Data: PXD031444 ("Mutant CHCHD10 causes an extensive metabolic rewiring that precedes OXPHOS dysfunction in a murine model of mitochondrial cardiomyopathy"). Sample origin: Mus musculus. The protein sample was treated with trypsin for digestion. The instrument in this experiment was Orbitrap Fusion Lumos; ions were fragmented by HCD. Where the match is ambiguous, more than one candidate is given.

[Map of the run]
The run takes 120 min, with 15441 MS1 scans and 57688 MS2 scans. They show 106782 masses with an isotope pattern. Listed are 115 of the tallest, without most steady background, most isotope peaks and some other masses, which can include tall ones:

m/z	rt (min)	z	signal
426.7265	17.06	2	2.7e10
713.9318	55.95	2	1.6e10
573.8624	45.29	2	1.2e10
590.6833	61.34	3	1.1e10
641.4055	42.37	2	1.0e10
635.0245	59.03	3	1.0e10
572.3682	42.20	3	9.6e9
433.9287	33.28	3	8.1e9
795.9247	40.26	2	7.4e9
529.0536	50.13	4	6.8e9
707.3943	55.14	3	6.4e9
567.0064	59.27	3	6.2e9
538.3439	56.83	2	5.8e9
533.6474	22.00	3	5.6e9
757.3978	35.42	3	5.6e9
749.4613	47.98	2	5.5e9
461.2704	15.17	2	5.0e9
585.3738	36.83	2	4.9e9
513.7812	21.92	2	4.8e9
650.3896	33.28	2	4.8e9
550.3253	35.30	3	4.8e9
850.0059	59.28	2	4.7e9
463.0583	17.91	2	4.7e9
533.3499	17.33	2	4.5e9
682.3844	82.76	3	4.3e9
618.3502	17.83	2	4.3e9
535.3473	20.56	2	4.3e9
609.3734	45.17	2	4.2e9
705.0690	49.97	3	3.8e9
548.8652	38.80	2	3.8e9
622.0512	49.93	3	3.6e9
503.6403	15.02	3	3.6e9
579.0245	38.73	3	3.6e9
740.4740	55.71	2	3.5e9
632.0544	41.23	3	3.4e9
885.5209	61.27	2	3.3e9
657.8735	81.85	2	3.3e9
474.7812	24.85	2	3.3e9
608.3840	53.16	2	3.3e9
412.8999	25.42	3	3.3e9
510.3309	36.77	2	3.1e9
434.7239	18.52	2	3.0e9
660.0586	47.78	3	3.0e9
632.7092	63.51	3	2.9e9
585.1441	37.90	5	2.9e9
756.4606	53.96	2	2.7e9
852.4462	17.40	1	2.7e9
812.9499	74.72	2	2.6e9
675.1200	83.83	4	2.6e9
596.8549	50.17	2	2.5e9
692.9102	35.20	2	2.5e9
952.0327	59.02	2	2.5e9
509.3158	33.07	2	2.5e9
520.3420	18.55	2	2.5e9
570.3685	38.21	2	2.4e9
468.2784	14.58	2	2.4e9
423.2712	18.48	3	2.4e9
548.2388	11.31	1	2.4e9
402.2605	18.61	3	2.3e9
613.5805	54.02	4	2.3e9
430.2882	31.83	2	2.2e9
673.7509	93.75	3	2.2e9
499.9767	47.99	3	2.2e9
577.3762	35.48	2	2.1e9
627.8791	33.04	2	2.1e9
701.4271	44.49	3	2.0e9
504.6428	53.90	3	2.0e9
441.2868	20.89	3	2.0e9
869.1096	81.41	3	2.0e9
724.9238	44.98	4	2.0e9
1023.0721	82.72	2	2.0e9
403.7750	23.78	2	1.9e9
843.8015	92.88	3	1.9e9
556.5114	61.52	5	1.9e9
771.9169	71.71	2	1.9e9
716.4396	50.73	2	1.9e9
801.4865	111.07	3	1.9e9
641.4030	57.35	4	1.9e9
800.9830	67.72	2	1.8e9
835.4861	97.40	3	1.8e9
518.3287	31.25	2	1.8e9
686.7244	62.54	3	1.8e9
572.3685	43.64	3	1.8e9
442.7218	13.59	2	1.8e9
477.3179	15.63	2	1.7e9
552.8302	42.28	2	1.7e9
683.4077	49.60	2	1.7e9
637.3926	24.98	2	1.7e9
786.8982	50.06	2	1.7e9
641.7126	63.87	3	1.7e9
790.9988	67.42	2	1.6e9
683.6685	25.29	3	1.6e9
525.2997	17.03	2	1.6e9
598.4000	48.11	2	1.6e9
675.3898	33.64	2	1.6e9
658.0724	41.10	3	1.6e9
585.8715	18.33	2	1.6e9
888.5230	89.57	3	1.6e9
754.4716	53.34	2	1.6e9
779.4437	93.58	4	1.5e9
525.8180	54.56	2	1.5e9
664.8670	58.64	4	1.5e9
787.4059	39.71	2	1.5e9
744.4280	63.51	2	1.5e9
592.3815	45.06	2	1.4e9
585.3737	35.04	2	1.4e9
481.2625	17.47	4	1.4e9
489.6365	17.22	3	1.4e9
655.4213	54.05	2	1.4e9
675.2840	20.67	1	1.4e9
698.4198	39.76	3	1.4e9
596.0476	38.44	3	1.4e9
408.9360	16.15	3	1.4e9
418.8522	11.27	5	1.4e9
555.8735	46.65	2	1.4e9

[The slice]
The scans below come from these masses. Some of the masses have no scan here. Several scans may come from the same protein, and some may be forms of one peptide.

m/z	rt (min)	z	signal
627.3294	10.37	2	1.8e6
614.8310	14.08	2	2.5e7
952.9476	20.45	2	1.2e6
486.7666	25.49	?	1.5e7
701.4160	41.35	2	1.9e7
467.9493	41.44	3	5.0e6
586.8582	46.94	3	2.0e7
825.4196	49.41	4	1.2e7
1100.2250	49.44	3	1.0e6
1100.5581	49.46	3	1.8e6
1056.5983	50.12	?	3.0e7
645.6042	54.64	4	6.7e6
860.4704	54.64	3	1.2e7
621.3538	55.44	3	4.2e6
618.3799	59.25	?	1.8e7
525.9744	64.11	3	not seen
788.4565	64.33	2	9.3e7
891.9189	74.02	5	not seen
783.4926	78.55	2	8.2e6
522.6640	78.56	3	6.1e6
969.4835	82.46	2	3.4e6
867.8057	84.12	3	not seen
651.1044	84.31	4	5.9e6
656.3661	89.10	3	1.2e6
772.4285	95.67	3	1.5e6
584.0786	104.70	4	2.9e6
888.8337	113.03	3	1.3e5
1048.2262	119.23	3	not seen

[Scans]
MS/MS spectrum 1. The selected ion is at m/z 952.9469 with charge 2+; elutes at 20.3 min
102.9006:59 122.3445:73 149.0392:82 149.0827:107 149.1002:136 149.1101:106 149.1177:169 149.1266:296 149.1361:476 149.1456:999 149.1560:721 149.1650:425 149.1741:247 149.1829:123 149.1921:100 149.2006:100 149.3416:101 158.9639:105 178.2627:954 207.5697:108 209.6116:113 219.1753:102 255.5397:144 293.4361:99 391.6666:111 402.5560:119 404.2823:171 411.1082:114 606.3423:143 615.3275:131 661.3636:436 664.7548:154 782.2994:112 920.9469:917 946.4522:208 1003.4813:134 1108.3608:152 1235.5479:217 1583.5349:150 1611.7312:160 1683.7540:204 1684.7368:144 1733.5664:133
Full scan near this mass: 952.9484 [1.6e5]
Likeliest peptide: no reliable match

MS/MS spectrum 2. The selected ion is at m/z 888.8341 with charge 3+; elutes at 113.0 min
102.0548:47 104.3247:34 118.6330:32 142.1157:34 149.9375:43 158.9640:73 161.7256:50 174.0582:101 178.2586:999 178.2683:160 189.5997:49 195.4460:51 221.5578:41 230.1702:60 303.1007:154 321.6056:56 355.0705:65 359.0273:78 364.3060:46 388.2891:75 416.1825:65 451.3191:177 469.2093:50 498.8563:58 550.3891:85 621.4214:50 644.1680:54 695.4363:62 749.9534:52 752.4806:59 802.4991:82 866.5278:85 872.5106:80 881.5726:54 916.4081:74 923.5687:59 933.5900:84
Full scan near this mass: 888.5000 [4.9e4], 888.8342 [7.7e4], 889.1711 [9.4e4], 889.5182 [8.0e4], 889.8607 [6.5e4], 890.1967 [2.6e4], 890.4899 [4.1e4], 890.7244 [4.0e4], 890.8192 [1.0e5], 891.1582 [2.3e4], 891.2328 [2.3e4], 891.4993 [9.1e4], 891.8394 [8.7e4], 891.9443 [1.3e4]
Likeliest peptide: not identified

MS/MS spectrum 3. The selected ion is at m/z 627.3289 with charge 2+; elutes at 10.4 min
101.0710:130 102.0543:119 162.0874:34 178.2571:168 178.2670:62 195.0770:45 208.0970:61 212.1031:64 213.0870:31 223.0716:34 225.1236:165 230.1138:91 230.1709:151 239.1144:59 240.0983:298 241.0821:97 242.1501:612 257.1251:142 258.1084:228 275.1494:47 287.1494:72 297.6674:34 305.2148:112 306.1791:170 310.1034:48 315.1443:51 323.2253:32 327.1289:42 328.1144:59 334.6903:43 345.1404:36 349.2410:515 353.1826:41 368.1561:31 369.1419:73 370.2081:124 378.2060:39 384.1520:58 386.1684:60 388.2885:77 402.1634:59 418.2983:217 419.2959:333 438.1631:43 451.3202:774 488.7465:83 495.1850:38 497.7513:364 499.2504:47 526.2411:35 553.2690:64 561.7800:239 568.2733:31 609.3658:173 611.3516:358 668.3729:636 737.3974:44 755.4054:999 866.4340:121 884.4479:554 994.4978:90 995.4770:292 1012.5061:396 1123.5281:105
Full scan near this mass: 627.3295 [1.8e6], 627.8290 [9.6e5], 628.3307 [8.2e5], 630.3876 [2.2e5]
Likeliest peptide: IQQESGC(cam)K(tmtpro)
Reliability: firm, 99%
Next best: n/a
Protein: Far upstream element-binding protein 1 (Fubp1, Q91WJ8)
Labelled peaks: 101.0710 imm. Q | 102.0543 imm. E | 225.1236 b2-NH3+ | 230.1138 internal QE-CO | 240.0983 internal QE-H2O | 242.1501 b2+ | 257.1251 internal QQ | 258.1084 internal QE | 305.2148 cleaved tag | 327.1289 internal QES-H2O | 345.1404 internal QES | 353.1826 b3-NH3+ | 368.1561 internal QQE-H2O | 370.2081 b3+ | 378.2060 y4++ | 386.1684 internal QQE | 402.1634 internal QESG | 451.3202 y1+ | 497.7513 y6-H2O++ | 499.2504 b4+ | 561.7800 y7-H2O++ | 568.2733 b5-H2O+ | 611.3516 y2+ | 668.3729 y3+ | 737.3974 y4-H2O+ | 755.4054 y4+ | 866.4340 y5-H2O+ | 884.4479 y5+ | 994.4978 y6-H2O+ | 995.4770 y6-NH3+ | 1012.5061 y6+ | 1123.5281 y7-NH3+

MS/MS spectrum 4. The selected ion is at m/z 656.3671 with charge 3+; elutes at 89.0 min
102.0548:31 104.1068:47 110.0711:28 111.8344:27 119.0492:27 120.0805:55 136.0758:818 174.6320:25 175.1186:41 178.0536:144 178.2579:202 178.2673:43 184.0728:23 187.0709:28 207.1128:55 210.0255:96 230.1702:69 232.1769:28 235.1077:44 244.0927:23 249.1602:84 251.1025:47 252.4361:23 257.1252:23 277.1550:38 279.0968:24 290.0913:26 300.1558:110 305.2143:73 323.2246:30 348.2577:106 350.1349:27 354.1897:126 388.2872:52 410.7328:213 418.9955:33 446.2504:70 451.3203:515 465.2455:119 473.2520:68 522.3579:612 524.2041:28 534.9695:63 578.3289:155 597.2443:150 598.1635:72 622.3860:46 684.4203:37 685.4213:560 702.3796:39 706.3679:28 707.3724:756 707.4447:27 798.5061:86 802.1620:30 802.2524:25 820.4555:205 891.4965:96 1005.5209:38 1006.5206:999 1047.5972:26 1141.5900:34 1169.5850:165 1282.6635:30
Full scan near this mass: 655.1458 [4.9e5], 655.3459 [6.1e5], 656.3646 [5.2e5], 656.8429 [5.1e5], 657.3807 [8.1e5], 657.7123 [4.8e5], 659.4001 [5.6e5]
Likeliest peptide: (tmtpro)-C(cam)LELADYLYAK(tmtpro)
Reliability: firm, 99%
Next best: n/a
Protein: Glutamate decarboxylase 1 (Gad1, P48318)
Labelled peaks: 102.0548 imm. E | 136.0758 imm. Y | 187.0709 internal AD | 207.1128 internal YA-CO | 235.1077 internal YA | 249.1602 internal YL-CO | 251.1025 internal DY-CO | 277.1550 internal YL | 279.0968 internal DY | 300.1558 internal LAD | 305.2143 cleaved tag | 350.1349 internal ADY | 451.3203 y1+ | 465.2455 b1+ | 522.3579 y2+ | 578.3289 b2+ | 685.4213 y3+ | 707.3724 b3+ | 798.5061 y4+ | 820.4555 b4+ | 891.4965 b5+ | 1006.5206 b6+ | 1141.5900 a7+ | 1169.5850 b7+ | 1282.6635 b8+

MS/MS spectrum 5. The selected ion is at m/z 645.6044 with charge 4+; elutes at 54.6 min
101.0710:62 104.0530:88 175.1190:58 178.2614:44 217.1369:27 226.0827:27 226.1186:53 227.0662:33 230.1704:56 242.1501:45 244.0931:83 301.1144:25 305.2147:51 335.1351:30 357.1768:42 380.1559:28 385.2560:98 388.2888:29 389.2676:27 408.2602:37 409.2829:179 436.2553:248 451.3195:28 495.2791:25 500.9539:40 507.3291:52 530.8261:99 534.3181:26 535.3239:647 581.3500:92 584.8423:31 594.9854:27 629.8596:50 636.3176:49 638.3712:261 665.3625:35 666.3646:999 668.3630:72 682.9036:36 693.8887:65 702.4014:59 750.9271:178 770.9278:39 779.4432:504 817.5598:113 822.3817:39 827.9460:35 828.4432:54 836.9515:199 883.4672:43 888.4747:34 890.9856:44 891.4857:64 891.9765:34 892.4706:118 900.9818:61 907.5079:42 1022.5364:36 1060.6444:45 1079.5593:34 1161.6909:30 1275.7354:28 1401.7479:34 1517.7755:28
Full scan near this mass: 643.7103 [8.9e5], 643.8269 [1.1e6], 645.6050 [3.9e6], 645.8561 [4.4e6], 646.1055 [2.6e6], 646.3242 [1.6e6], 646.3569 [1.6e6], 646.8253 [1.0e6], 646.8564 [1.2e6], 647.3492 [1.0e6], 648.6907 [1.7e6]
Likeliest peptide: (tmtpro)-MVMIQDGPQNTGADK(tmtpro)PLR
Reliability: firm, 99%
Next best: n/a
Protein: Far upstream element-binding protein 1 (Fubp1, Q91WJ8)
Labelled peaks: 101.0710 imm. Q | 104.0530 imm. M | 175.1190 y1+ | 226.1186 internal PQ | 242.1501 internal IQ | 244.0931 internal QD | 301.1144 internal QDG | 305.2147 cleaved tag | 357.1768 internal IQD | 385.2560 y3+ | 408.2602 a1+ | 409.2829 y4++ | 436.2553 b1+ | 500.9539 y11+++ | 507.3291 a2+ | 530.8261 y7++ | 535.3239 b2+ | 581.3500 y8++ | 629.8596 y9-NH3++ | 638.3712 y9++ | 666.3646 b3+ | 693.8887 y10-NH3++ | 702.4014 y10++ | 750.9271 y11++ | 770.9278 y12-NH3++ | 779.4432 b4+ | 817.5598 y4+ | 827.9460 y13-H2O++ | 828.4432 y13-NH3++ | 836.9515 y13++ | 891.9765 y14-H2O++ | 892.4706 y14-NH3++ | 900.9818 y14++ | 907.5079 b5+ | 1022.5364 b6+ | 1060.6444 y7+ | 1079.5593 b7+ | 1161.6909 y8+ | 1275.7354 y9+

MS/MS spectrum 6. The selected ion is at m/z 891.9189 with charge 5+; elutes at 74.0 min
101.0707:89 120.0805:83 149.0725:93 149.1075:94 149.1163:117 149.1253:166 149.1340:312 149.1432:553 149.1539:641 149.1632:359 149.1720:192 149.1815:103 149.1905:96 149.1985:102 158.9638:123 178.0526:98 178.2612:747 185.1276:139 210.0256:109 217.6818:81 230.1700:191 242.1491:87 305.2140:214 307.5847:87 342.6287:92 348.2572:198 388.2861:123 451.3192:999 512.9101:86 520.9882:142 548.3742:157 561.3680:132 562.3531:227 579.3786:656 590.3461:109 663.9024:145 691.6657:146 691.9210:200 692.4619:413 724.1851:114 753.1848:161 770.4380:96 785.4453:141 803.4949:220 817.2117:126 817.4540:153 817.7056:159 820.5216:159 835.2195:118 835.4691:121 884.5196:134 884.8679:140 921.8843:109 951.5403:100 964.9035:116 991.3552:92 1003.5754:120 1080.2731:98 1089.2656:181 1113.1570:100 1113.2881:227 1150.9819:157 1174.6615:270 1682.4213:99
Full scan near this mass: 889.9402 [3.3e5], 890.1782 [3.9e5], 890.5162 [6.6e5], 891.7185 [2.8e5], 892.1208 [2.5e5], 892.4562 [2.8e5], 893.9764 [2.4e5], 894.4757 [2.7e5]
Likeliest peptide: not identified

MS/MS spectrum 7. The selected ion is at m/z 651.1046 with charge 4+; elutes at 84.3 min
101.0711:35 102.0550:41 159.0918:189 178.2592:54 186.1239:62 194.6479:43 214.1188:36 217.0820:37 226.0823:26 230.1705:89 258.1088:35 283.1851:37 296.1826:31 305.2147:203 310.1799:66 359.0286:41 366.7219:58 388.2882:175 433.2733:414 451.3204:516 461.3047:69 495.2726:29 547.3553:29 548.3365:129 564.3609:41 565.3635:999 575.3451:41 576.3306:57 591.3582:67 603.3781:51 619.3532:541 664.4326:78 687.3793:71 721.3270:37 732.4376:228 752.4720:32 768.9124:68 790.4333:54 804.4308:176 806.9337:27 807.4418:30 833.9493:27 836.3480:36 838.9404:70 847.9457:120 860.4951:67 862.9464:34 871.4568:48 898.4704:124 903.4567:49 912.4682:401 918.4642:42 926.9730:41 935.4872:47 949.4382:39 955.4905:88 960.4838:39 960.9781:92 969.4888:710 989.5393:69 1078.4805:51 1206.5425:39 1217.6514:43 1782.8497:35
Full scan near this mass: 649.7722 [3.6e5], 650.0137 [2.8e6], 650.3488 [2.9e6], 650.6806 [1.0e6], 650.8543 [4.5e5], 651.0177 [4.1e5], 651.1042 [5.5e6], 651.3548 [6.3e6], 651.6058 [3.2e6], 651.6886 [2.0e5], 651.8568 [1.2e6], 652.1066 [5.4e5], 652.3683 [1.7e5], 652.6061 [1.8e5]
Likeliest peptide: (tmtpro)-QWLQEIDRYASENVNK(tmtpro)
Reliability: firm, 99%
Next best: n/a
Protein: Ras-related protein Rab-1A (Rab1a, P62821) (or a close relative)
Labelled peaks: 101.0711 imm. Q | 102.0550 imm. E | 159.0918 imm. W | 186.1239 internal NV-CO | 214.1188 internal NV | 217.0820 internal SE | 258.1088 internal QE | 283.1851 y2++ | 305.2147 cleaved tag | 433.2733 b1+ | 451.3204 y1+ | 547.3553 y2-H2O+ | 548.3365 y2-NH3+ | 565.3635 y2+ | 591.3582 a2+ | 619.3532 b2+ | 664.4326 y3+ | 687.3793 b8++ | 732.4376 b3+ | 768.9124 b9++ | 804.4308 b10++ | 806.9337 y11++ | 807.4418 y11++ isotope | 838.9404 b11-H2O++ | 847.9457 b11++ | 860.4951 b4+ | 862.9464 y12-NH3++ | 871.4568 y12++ | 903.4567 b12-H2O++ | 912.4682 b12++ | 926.9730 y13-NH3++ | 935.4872 y13++ | 960.4838 b13-H2O++ | 960.9781 b13-NH3++ | 969.4888 b13++ | 989.5393 b5+ | 1217.6514 b7+

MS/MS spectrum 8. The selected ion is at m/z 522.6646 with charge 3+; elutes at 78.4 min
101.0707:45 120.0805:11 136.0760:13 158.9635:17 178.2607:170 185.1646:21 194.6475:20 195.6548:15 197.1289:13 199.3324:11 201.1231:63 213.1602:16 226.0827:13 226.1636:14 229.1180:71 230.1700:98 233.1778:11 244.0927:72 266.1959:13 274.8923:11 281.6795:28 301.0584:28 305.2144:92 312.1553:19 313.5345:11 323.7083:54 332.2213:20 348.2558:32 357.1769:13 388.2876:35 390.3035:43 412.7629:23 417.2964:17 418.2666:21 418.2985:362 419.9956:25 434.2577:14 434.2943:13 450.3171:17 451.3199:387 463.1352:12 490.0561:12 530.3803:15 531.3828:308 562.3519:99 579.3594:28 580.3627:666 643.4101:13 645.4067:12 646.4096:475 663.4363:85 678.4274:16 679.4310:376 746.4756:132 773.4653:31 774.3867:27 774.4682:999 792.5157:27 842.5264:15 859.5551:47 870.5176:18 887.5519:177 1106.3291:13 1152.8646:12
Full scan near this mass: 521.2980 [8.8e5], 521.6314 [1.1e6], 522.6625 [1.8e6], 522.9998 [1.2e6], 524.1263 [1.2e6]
Likeliest peptide: (tmtpro)-LLDQIVEK(tmtpro)
Reliability: firm, 99%
Next best: n/a
Protein: Far upstream element-binding protein 1 (Fubp1, Q91WJ8)
Labelled peaks: 101.0707 imm. Q | 185.1646 internal IV-CO | 201.1231 internal LD-CO | 213.1602 internal IV | 226.1636 y1++ | 229.1180 internal LD | 244.0927 internal DQ | 281.6795 y2-H2O++ | 305.2144 cleaved tag | 357.1769 internal LDQ | 390.3035 a1+ | 418.2985 b1+ | 434.2943 y1-NH3+ | 451.3199 y1+ | 531.3828 b2+ | 562.3519 y2-H2O+ | 580.3627 y2+ | 646.4096 b3+ | 679.4310 y3+ | 746.4756 a4+ | 774.4682 b4+ | 792.5157 y4+ | 859.5551 a5+ | 870.5176 b5-NH3+ | 887.5519 b5+

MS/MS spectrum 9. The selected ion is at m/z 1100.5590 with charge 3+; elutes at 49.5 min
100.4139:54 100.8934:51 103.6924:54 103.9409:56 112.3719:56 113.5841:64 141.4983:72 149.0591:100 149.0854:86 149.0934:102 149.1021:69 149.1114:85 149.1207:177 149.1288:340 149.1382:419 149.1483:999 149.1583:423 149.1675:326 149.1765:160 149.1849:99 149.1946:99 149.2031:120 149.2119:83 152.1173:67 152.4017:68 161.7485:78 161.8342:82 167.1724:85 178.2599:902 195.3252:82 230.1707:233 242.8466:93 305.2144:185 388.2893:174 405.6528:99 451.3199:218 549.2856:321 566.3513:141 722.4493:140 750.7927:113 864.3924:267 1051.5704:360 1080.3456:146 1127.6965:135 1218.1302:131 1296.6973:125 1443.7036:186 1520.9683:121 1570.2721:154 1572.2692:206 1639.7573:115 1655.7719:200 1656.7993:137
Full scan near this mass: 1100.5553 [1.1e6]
Likeliest peptide: (tmtpro)-EDAEDK(tmtpro)VTFPDNYDAEERDK(tmtpro) isolated at M+1
Reliability: good, 90%
Next best: n/a
Protein: Inactive ADP-ribosyltransferase ARH2 (Adprhl1, Q8BGK2)
Labelled peaks: 305.2144 cleaved tag | 451.3199 y1+ | 549.2856 b2+ | 566.3513 y2+ | 722.4493 y3+ | 864.3924 b5+ | 1051.5704 y6+ | 1218.1302 y15++ | 1296.6973 b6+ | 1443.7036 y9+ | 1655.7719 y11+

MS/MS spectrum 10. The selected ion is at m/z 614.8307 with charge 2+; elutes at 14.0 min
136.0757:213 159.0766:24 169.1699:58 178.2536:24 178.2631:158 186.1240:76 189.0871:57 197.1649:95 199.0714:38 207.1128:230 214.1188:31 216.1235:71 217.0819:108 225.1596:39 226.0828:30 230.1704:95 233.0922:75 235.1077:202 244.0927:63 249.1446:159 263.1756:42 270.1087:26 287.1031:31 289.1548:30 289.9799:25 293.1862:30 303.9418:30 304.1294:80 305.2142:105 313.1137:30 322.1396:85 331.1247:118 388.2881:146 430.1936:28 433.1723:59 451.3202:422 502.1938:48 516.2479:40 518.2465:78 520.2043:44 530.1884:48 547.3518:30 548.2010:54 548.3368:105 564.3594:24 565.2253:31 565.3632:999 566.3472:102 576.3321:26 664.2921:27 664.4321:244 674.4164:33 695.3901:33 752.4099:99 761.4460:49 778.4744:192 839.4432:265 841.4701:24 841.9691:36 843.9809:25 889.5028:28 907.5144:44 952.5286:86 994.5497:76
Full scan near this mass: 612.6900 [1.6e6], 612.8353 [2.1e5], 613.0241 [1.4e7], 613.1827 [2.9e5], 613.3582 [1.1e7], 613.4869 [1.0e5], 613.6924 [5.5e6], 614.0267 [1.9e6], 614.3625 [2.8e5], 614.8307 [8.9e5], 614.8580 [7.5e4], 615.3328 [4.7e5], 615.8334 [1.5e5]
Against scan 7, this peptide measures about 1372.74 Da lighter. Shared peaks include that scan's y1+, y2+ and y3+.
Likeliest peptide: YASENVNK(tmtpro)
Reliability: firm, 99%
Next best: n/a
Protein: Ras-related protein Rab-1A (Rab1a, P62821) (or a close relative)
Labelled peaks: 136.0757 imm. Y | 159.0766 internal AS | 186.1240 internal NV-CO | 189.0871 internal SE-CO | 199.0714 internal SE-H2O | 207.1128 a2+ | 214.1188 internal NV | 217.0819 internal SE | 226.0828 internal EN-H2O | 235.1077 b2+ | 244.0927 internal EN | 304.1294 b3-H2O+ | 305.2142 cleaved tag | 313.1137 internal SEN-H2O | 322.1396 b3+ | 331.1247 internal SEN | 430.1936 internal SENV | 433.1723 b4-H2O+ | 451.3202 y1+ | 547.3518 y2-H2O+ | 548.2010 b5-NH3+ | 548.3368 y2-NH3+ | 565.2253 b5+ | 565.3632 y2+ | 664.2921 b6+ | 664.4321 y3+ | 761.4460 y4-NH3+ | 778.4744 y4+ | 889.5028 y5-H2O+ | 907.5144 y5+ | 994.5497 y6+

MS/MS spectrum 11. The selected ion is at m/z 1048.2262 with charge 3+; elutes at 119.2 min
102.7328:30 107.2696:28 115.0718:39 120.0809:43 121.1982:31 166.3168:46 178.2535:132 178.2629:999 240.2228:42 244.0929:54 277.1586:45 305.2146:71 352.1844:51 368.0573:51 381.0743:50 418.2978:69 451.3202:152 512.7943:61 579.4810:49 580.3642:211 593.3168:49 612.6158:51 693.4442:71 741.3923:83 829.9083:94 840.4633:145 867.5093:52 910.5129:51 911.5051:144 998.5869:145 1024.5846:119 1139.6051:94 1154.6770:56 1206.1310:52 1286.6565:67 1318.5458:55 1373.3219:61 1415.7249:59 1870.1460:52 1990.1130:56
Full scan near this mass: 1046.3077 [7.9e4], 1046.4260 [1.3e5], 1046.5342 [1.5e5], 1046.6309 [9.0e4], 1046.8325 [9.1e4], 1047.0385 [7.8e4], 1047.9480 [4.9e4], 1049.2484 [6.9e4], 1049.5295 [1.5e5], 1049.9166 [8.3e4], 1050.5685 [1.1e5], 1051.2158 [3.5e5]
Likeliest peptide: no reliable match

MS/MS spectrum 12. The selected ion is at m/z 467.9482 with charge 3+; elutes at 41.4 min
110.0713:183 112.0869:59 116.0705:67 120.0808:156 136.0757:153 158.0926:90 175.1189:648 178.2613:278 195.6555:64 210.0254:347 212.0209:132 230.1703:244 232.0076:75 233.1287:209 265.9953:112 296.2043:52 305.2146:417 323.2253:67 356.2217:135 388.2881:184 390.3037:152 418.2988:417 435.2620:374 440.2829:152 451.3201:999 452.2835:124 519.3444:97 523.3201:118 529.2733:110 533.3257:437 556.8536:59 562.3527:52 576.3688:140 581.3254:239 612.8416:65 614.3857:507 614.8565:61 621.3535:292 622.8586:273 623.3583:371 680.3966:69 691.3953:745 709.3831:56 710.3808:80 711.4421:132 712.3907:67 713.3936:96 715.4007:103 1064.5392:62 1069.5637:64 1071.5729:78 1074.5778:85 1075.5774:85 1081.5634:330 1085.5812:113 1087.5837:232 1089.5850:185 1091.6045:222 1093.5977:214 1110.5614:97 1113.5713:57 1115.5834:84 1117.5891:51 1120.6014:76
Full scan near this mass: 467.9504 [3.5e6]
Likeliest peptide: (tmtpro)-ITGDPYK(tmtpro)
Reliability: firm, 98%
Next best: n/a
Protein: Far upstream element-binding protein 1 (Fubp1, Q91WJ8)
Labelled peaks: 136.0757 imm. Y | 305.2146 cleaved tag | 356.2217 y3++ | 390.3037 a1+ | 418.2988 b1+ | 451.3201 y1+ | 519.3444 b2+ | 576.3688 b3+ | 614.3857 y2+ | 691.3953 b4+ | 711.4421 y3+

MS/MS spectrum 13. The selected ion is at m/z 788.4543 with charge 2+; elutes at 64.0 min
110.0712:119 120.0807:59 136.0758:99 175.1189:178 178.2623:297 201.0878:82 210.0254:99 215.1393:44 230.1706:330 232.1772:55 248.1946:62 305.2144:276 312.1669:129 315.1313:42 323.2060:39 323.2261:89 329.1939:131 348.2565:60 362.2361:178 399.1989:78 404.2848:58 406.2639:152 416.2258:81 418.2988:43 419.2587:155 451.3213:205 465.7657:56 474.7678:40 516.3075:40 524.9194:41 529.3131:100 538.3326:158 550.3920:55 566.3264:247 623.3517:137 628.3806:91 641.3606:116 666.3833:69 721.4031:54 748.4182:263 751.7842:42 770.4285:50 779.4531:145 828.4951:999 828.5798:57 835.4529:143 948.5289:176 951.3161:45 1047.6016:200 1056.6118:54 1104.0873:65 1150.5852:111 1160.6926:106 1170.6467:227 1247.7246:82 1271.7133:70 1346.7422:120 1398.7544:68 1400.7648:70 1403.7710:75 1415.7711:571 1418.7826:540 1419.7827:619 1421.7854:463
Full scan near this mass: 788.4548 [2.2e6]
Likeliest peptide: (tmtpro)-TGGLDSLVLSPGR
Reliability: firm, 99%
Next best: n/a
Protein: Inactive ADP-ribosyltransferase ARH2 (Adprhl1, Q8BGK2)
Labelled peaks: 175.1189 y1+ | 305.2144 cleaved tag | 312.1669 y3-NH3+ | 329.1939 y3+ | 362.2361 y7-H2O++ | 399.1989 y4-NH3+ | 406.2639 b1+ | 416.2258 y4+ | 529.3131 y5+ | 628.3806 y6+ | 748.4182 b5+ | 779.4531 parent-H2O++ | 828.4951 y8+ | 835.4529 b6+ | 948.5289 b7+ | 1047.6016 b8+ | 1056.6118 y10+ | 1160.6926 b9+ | 1170.6467 y12+ | 1247.7246 b10+

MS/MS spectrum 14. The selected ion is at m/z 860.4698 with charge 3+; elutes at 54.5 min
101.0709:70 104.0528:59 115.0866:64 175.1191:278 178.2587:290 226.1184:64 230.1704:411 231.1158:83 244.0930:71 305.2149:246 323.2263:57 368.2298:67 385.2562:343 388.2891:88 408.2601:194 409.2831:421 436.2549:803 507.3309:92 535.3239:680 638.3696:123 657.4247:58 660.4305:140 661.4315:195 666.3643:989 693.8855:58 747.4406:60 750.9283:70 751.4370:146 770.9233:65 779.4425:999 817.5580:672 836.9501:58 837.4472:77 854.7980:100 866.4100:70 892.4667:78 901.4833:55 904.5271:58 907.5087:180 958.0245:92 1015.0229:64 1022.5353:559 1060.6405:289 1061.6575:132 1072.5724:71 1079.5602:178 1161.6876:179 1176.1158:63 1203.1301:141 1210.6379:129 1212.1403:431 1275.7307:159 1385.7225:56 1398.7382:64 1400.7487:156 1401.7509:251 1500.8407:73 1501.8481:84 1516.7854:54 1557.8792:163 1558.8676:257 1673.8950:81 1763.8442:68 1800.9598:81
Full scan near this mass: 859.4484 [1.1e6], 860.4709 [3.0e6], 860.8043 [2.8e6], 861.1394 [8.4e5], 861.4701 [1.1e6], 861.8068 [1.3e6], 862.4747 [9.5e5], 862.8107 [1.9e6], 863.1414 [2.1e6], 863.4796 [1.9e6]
The same neutral mass as scan 5, in a different charge state and at about the same time. Shared peaks include that scan's y4+, y4++, y7+, y8+, y9+, y9++, y11++ and y13++.
Likeliest peptide: (tmtpro)-MVMIQDGPQNTGADK(tmtpro)PLR
Reliability: firm, 99%
Next best: n/a
Protein: Far upstream element-binding protein 1 (Fubp1, Q91WJ8)
Labelled peaks: 101.0709 imm. Q | 104.0528 imm. M | 175.1191 y1+ | 226.1184 internal PQ | 231.1158 internal VM | 244.0930 internal QD | 305.2149 cleaved tag | 368.2298 y3-NH3+ | 385.2562 y3+ | 408.2601 a1+ | 409.2831 y4++ | 436.2549 b1+ | 507.3309 a2+ | 535.3239 b2+ | 638.3696 y9++ | 666.3643 b3+ | 693.8855 y10-NH3++ | 750.9283 y11++ | 770.9233 y12-NH3++ | 779.4425 b4+ | 817.5580 y4+ | 836.9501 y13++ | 837.4472 y13++ isotope | 854.7980 parent-NH3+++ | 892.4667 y14-NH3++ | 907.5087 b5+ | 1022.5353 b6+ | 1060.6405 y7+ | 1072.5724 y17++ | 1079.5602 b7+ | 1161.6876 y8+ | 1203.1301 b17++ | 1275.7307 y9+ | 1500.8407 y11+ | 1501.8481 y11+ isotope | 1557.8792 y12+ | 1800.9598 y14+

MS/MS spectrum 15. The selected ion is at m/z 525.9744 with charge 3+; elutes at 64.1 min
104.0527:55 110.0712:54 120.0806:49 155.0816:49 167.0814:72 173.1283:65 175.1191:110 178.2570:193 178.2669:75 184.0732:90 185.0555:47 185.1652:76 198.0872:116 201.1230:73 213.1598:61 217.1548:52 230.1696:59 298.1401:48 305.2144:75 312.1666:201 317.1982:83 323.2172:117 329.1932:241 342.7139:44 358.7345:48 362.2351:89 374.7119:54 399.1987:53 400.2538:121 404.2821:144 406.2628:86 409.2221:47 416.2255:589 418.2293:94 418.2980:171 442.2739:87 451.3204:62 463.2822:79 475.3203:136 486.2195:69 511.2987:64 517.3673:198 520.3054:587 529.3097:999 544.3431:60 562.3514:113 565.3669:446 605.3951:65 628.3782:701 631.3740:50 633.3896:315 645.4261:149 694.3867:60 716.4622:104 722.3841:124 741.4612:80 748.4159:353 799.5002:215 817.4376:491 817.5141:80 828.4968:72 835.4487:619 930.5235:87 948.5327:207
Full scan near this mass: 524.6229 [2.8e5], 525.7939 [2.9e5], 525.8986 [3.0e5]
Same neutral mass as scan 13, at another charge and at about the same time. Shared peaks include that scan's b6+, b7+, y1+, y3+, y4+, y5+, y6+ and y8+.
Likeliest peptide: (tmtpro)-TGGLDSLVLSPGR
Reliability: firm, 99%
Next best: n/a
Protein: Inactive ADP-ribosyltransferase ARH2 (Adprhl1, Q8BGK2)
Labelled peaks: 155.0816 internal PG | 173.1283 internal SL-CO | 175.1191 y1+ | 185.1652 internal LV-CO | 201.1230 internal SL | 213.1598 internal LV | 305.2144 cleaved tag | 312.1666 y3-NH3+ | 329.1932 y3+ | 399.1987 y4-NH3+ | 406.2628 b1+ | 416.2255 y4+ | 463.2822 b2+ | 511.2987 y5-H2O+ | 520.3054 b3+ | 529.3097 y5+ | 605.3951 a4+ | 628.3782 y6+ | 633.3896 b4+ | 741.4612 y7+ | 748.4159 b5+ | 817.4376 b6-H2O+ | 828.4968 y8+ | 835.4487 b6+ | 930.5235 b7-H2O+ | 948.5327 b7+

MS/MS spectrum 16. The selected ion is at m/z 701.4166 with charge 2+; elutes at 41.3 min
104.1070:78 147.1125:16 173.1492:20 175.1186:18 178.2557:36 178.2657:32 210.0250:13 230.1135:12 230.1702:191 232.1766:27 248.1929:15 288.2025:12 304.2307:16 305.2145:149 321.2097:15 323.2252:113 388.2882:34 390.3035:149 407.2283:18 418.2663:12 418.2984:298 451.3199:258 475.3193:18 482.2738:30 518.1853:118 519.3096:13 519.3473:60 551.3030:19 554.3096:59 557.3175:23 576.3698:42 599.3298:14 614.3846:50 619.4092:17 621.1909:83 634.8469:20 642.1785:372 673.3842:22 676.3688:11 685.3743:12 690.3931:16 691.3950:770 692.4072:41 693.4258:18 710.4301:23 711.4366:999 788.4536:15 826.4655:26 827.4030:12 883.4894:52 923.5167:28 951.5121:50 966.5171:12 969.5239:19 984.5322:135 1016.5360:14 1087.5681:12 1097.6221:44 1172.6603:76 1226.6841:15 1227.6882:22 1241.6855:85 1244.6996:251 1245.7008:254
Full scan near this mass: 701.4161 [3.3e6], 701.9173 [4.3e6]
Same neutral mass as scan 12, at another charge and at about the same time. Recurring here: scan 12's b1+, b2+, b3+, b4+, y1+, y2+ and y3+.
Likeliest peptide: (tmtpro)-ITGDPYK(tmtpro)
Reliability: firm, 99%
Next best: n/a
Protein: Far upstream element-binding protein 1 (Fubp1, Q91WJ8)
Labelled peaks: 305.2145 cleaved tag | 390.3035 a1+ | 418.2984 b1+ | 451.3199 y1+ | 519.3473 b2+ | 576.3698 b3+ | 614.3846 y2+ | 673.3842 b4-H2O+ | 691.3950 b4+ | 692.4072 parent-H2O++ | 693.4258 y3-H2O+ | 711.4366 y3+ | 788.4536 b5+ | 826.4655 y4+ | 883.4894 y5+ | 923.5167 a6+ | 951.5121 b6+ | 966.5171 y6-H2O+ | 984.5322 y6+

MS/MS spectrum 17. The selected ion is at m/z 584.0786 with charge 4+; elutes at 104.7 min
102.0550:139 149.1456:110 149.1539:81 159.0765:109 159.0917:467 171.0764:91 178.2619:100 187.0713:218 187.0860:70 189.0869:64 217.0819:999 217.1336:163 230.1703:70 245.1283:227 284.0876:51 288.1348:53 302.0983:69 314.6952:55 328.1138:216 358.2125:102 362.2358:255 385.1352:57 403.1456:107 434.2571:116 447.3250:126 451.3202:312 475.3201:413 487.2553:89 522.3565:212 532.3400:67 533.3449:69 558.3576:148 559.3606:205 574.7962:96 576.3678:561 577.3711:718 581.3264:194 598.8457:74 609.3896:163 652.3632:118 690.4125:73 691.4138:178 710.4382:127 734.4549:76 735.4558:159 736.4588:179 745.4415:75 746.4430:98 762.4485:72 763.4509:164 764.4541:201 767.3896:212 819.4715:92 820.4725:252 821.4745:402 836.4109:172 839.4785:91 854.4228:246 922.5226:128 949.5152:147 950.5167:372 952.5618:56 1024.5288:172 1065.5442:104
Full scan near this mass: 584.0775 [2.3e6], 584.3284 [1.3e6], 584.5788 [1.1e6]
Likeliest peptide: (tmtpro)-EFADSLGIPFLETSAK(tmtpro)
Reliability: firm, 99%
Next best: n/a
Protein: Ras-related protein Rab-1A (Rab1a, P62821)
Labelled peaks: 102.0550 imm. E | 358.2125 internal IPF | 434.2571 b1+ | 451.3202 y1+ | 487.2553 internal PFLE | 522.3565 y2+ | 581.3264 b2+ | 598.8457 y8++ | 609.3896 y3+ | 652.3632 b3+ | 710.4382 y4+ | 767.3896 b4+ | 821.4745 y5-H2O+ | 836.4109 b5-H2O+ | 839.4785 y5+ | 854.4228 b5+ | 950.5167 y15++ | 952.5618 y6+ | 1024.5288 b7+

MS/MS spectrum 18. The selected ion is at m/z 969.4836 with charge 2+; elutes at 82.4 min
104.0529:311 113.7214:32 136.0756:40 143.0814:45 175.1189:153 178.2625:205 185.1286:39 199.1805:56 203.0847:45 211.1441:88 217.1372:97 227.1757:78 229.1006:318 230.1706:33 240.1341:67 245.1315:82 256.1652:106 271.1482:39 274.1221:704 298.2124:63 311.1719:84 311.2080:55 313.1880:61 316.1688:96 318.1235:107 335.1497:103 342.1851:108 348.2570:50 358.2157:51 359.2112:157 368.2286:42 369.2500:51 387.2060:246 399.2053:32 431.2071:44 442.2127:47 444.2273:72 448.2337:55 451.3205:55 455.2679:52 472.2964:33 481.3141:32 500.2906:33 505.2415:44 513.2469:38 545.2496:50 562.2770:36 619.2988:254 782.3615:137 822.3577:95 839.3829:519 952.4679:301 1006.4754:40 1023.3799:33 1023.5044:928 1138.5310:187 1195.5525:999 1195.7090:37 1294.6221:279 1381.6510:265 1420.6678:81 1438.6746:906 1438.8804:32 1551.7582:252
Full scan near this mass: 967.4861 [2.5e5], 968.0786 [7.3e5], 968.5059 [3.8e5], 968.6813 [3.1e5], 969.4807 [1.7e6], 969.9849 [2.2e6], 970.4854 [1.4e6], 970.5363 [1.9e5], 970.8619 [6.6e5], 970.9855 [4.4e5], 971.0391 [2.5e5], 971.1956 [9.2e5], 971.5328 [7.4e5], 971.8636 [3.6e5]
Likeliest peptide: AAMLLGSVGDALGYGNIC(cam)R
Reliability: firm, 99%
Next best: n/a
Protein: Inactive ADP-ribosyltransferase ARH2 (Adprhl1, Q8BGK2)
Labelled peaks: 104.0529 imm. M | 136.0756 imm. Y | 143.0814 b2+ | 175.1189 y1+ | 185.1286 internal AL | 199.1805 internal LL-CO | 203.0847 internal AM | 217.1372 internal ML-CO | 227.1757 internal LL | 245.1315 internal ML | 274.1221 b3+ | 316.1688 internal AML | 318.1235 y2-NH3+ | 335.1497 y2+ | 358.2157 internal MLL | 359.2112 a4+ | 387.2060 b4+ | 431.2071 y3-NH3+ | 448.2337 y3+ | 472.2964 a5+ | 500.2906 b5+ | 545.2496 y4-NH3+ | 562.2770 y4+ | 619.2988 y5+ | 782.3615 y6+ | 822.3577 y7-NH3+ | 839.3829 y7+ | 952.4679 y8+ | 1006.4754 y9-NH3+ | 1023.5044 y9+ | 1138.5310 y10+ | 1195.5525 y11+ | 1294.6221 y12+ | 1381.6510 y13+ | 1420.6678 y14-H2O+ | 1438.6746 y14+ | 1551.7582 y15+

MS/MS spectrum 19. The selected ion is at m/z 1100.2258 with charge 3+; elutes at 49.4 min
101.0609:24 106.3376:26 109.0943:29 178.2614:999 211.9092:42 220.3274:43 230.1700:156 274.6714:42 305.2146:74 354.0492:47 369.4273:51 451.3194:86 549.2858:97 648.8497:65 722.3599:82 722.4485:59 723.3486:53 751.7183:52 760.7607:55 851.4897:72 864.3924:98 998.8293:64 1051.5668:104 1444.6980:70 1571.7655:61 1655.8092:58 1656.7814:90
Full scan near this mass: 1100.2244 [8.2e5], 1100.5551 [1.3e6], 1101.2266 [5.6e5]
Likeliest peptide: (tmtpro)-EDAEDK(tmtpro)VTFPDNYDAEERDK(tmtpro)
Reliability: good, 90%
Next best: n/a
Protein: Inactive ADP-ribosyltransferase ARH2 (Adprhl1, Q8BGK2)
Labelled peaks: 274.6714 y2-H2O++ | 305.2146 cleaved tag | 451.3194 y1+ | 549.2858 b2+ | 648.8497 b6++ | 722.3599 y9++ | 722.4485 y3+ | 851.4897 y4+ | 864.3924 b5+ | 1051.5668 y6+

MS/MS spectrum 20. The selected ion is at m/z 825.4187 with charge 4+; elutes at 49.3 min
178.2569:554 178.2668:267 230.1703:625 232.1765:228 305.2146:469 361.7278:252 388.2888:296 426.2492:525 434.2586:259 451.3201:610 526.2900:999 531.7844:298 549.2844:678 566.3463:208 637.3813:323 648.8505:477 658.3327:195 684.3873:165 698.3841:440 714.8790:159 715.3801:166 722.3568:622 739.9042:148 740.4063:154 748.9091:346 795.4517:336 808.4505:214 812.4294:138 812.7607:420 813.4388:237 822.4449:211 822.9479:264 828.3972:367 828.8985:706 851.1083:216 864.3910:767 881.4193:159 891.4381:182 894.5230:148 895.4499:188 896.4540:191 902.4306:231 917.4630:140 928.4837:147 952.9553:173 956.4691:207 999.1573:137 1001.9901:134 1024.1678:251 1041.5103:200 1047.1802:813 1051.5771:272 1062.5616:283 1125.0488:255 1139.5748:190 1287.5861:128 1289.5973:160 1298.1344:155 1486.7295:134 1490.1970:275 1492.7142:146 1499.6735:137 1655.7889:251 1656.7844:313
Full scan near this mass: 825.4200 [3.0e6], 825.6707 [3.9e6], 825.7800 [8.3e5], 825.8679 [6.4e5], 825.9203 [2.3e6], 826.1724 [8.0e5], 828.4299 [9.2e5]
The same neutral mass as scan 19, at another charge and at about the same time. Shared peaks include scan 19's b2+, b5+, b6++, y1+, y6+ and y9++.
Likeliest peptide: (tmtpro)-EDAEDK(tmtpro)VTFPDNYDAEERDK(tmtpro)
Reliability: firm, 99%
Next best: n/a
Protein: Inactive ADP-ribosyltransferase ARH2 (Adprhl1, Q8BGK2)
Labelled peaks: 305.2146 cleaved tag | 361.7278 y3++ | 426.2492 y4++ | 434.2586 b1+ | 451.3201 y1+ | 526.2900 y6++ | 549.2844 b2+ | 566.3463 y2+ | 648.8505 b6++ | 698.3841 b7++ | 722.3568 y9++ | 739.9042 b8-H2O++ | 740.4063 b8-H2O++ isotope | 748.9091 b8++ | 812.4294 y15+++ | 813.4388 b9-H2O++ | 822.4449 b9++ | 822.9479 b9++ isotope | 828.3972 y11++ | 828.8985 y11++ isotope | 864.3910 b5+ | 917.4630 y18+++ | 928.4837 b11++ | 1001.9901 y14++ | 1051.5771 y6+ | 1655.7889 y11+ | 1656.7844 y11+ isotope

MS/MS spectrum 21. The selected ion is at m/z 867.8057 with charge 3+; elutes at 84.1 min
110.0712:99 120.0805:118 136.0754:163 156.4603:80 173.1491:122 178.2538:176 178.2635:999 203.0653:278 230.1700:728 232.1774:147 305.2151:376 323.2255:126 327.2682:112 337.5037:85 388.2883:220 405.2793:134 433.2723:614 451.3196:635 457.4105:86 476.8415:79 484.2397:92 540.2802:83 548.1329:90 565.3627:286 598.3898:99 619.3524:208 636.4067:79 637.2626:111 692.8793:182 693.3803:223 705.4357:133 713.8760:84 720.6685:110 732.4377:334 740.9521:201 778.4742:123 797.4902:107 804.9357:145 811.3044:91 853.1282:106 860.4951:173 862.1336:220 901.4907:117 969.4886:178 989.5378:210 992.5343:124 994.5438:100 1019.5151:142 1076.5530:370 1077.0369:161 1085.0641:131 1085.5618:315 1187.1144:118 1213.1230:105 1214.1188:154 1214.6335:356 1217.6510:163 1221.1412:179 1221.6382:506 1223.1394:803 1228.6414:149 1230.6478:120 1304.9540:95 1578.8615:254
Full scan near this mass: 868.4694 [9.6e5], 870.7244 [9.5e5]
The same neutral mass as scan 7, at another charge and at about the same time. Recurring here: that scan's b2+, b3+, b4+, b5+, b7+, b13++, y1+ and y2+.
Likeliest peptide: (tmtpro)-QWLQEIDRYASENVNK(tmtpro)
Reliability: firm, 99%
Next best: n/a
Protein: Ras-related protein Rab-1A (Rab1a, P62821) (or a close relative)
Labelled peaks: 136.0754 imm. Y | 305.2151 cleaved tag | 405.2793 a1+ | 433.2723 b1+ | 451.3196 y1+ | 565.3627 y2+ | 619.3524 b2+ | 692.8793 y9++ | 693.3803 y9++ isotope | 732.4377 b3+ | 778.4742 y4+ | 860.4951 b4+ | 862.1336 parent-NH3+++ | 969.4886 b13++ | 989.5378 b5+ | 994.5438 y6+ | 1076.5530 y15-NH3++ | 1085.0641 y15++ | 1085.5618 y15++ isotope | 1217.6510 b7+ | 1228.6414 y8+

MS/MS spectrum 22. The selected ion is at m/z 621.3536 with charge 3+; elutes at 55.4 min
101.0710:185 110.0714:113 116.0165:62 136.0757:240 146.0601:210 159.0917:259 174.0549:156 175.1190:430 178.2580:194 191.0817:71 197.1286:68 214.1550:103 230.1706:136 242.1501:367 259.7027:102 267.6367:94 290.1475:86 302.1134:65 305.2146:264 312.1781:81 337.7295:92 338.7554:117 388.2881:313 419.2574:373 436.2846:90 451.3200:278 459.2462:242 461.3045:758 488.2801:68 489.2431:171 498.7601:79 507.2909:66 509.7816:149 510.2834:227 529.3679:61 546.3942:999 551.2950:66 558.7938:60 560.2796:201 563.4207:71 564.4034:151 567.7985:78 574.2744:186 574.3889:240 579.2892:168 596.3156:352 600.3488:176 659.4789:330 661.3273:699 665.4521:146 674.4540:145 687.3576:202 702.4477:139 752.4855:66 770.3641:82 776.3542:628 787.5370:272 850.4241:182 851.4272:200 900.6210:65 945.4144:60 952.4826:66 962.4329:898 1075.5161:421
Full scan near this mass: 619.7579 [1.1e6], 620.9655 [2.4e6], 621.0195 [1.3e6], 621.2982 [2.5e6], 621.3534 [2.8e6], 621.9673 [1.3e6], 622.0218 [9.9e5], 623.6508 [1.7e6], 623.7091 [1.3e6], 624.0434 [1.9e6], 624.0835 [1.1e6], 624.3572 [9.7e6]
Likeliest peptide: IK(tmtpro)LQIWDTAGQER
Reliability: fair, 70%
Next best: IK(tmtpro)IQLWDTAGQER, speculative, 15%; IK(tmtpro)LQLWDTAGQER, speculative, 15%
Mass alone cannot separate the I and L versions.
Protein: Ras-related protein Rab-1A (Rab1a, P62821) (or a close relative)
Labelled peaks (top candidate): 101.0710 imm. Q | 159.0917 imm. W | 175.1190 y1+ | 214.1550 internal LQ-CO | 242.1501 internal LQ | 302.1134 internal WD | 305.2146 cleaved tag | 489.2431 y4+ | 529.3679 b2-NH3+ | 546.3942 b2+ | 560.2796 y5+ | 659.4789 b3+ | 661.3273 y6+ | 674.4540 internal K(tmtpro)LQ | 776.3542 y7+ | 787.5370 b4+ | 900.6210 b5+ | 945.4144 y8-NH3+ | 962.4329 y8+ | 1075.5161 y9+

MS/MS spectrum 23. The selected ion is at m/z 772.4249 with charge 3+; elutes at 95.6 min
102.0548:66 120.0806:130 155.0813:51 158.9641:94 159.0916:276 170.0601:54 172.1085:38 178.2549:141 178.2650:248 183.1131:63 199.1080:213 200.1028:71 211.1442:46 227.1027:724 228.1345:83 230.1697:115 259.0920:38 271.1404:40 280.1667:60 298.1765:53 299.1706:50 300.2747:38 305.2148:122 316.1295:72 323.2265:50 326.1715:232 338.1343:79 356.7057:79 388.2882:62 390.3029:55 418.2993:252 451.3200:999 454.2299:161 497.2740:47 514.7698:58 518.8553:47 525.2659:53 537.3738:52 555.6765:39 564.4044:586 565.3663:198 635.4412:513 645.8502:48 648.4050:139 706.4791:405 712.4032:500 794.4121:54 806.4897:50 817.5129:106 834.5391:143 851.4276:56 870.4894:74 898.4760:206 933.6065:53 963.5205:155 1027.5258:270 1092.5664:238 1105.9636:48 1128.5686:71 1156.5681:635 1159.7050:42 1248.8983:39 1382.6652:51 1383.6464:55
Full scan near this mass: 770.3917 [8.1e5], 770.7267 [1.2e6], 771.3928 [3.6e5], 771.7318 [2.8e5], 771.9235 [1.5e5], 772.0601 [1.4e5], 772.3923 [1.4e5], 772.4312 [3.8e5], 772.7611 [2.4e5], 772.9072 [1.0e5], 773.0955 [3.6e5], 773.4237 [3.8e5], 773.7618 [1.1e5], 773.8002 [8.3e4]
Likeliest peptide: (tmtpro)-LFM(ox)WEEPEVQAALK(tmtpro)
Reliability: firm, 99%
Next best: n/a
Protein: C->U-editing enzyme APOBEC-2 (Apobec2, Q9WV35)
Labelled peaks: 102.0548 imm. E | 120.0806 imm. F | 159.0916 imm. W | 172.1085 internal QA-CO | 199.1080 internal EP-CO | 200.1028 internal QA | 227.1027 internal EP | 228.1345 internal VQ | 259.0920 internal EE | 271.1404 internal QAA | 299.1706 internal VQA | 305.2148 cleaved tag | 316.1295 internal WE | 326.1715 internal PEV | 390.3029 a1+ | 418.2993 b1+ | 451.3200 y1+ | 454.2299 internal PEVQ | 525.2659 internal PEVQA | 537.3738 a2+ | 564.4044 y2+ | 565.3663 b2+ | 635.4412 y3+ | 648.4050 b3-CH4SO+ | 706.4791 y4+ | 712.4032 b3+ | 817.5129 y5-NH3+ | 834.5391 y5+ | 870.4894 a4+ | 898.4760 b4+ | 933.6065 y6+ | 963.5205 b5-CH4SO+ | 1027.5258 b5+ | 1092.5664 b6-CH4SO+ | 1128.5686 a6+ | 1156.5681 b6+ | 1159.7050 y8+ | 1382.6652 b8+

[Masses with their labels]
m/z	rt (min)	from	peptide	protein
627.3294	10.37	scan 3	IQQESGC(cam)K(tmtpro)	Fubp1
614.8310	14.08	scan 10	YASENVNK(tmtpro)	Rab1a (or a close relative)
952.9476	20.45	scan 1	unknown	-
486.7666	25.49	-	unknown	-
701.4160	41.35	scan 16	(tmtpro)-ITGDPYK(tmtpro)	Fubp1
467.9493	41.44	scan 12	(tmtpro)-ITGDPYK(tmtpro)	Fubp1
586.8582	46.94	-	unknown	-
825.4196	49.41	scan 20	(tmtpro)-EDAEDK(tmtpro)VTFPDNYDAEERDK(tmtpro)	Adprhl1
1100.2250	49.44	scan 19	(tmtpro)-EDAEDK(tmtpro)VTFPDNYDAEERDK(tmtpro)	Adprhl1
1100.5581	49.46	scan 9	(tmtpro)-EDAEDK(tmtpro)VTFPDNYDAEERDK(tmtpro) isolated at M+1	Adprhl1
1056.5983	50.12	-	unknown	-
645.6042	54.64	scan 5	(tmtpro)-MVMIQDGPQNTGADK(tmtpro)PLR	Fubp1
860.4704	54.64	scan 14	(tmtpro)-MVMIQDGPQNTGADK(tmtpro)PLR	Fubp1
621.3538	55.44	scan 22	IK(tmtpro)LQIWDTAGQER (I or L uncertain)	Rab1a (or a close relative)
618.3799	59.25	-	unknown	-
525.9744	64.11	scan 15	(tmtpro)-TGGLDSLVLSPGR	Adprhl1
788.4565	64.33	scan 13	(tmtpro)-TGGLDSLVLSPGR	Adprhl1
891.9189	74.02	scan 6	unknown	-
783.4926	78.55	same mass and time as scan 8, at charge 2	(tmtpro)-LLDQIVEK(tmtpro)	Fubp1
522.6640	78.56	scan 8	(tmtpro)-LLDQIVEK(tmtpro)	Fubp1
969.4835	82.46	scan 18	AAMLLGSVGDALGYGNIC(cam)R	Adprhl1
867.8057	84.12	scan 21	(tmtpro)-QWLQEIDRYASENVNK(tmtpro)	Rab1a (or a close relative)
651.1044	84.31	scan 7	(tmtpro)-QWLQEIDRYASENVNK(tmtpro)	Rab1a (or a close relative)
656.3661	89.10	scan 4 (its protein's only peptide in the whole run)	(tmtpro)-C(cam)LELADYLYAK(tmtpro)	Gad1 (rests on one peptide)
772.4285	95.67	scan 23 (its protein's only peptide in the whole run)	(tmtpro)-LFM(ox)WEEPEVQAALK(tmtpro)	Apobec2 (rests on one peptide)
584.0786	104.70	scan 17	(tmtpro)-EFADSLGIPFLETSAK(tmtpro)	Rab1a
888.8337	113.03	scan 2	unknown	-
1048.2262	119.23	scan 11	unknown	-

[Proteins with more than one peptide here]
- Scans 3, 5, 8, 12, 14 and 16: 4 peptides of Far upstream element-binding protein 1 (Fubp1, Q91WJ8). These scans cover residues 122-129, 159-166 and 215-239 of its 651 residues.
- Scans 7, 10, 17, 21 and 22: 4 peptides of Ras-related protein Rab-1A (Rab1a, P62821). These scans cover residues 60-72, 104-119 and 141-156 of its 205 residues. 3 of the peptides could also come from a close relative.
- Scans 9, 13, 15, 18, 19 and 20: 3 peptides of Inactive ADP-ribosyltransferase ARH2 (Adprhl1, Q8BGK2). These scans cover residues 6-24, 39-51 and 238-257 of its 353 residues.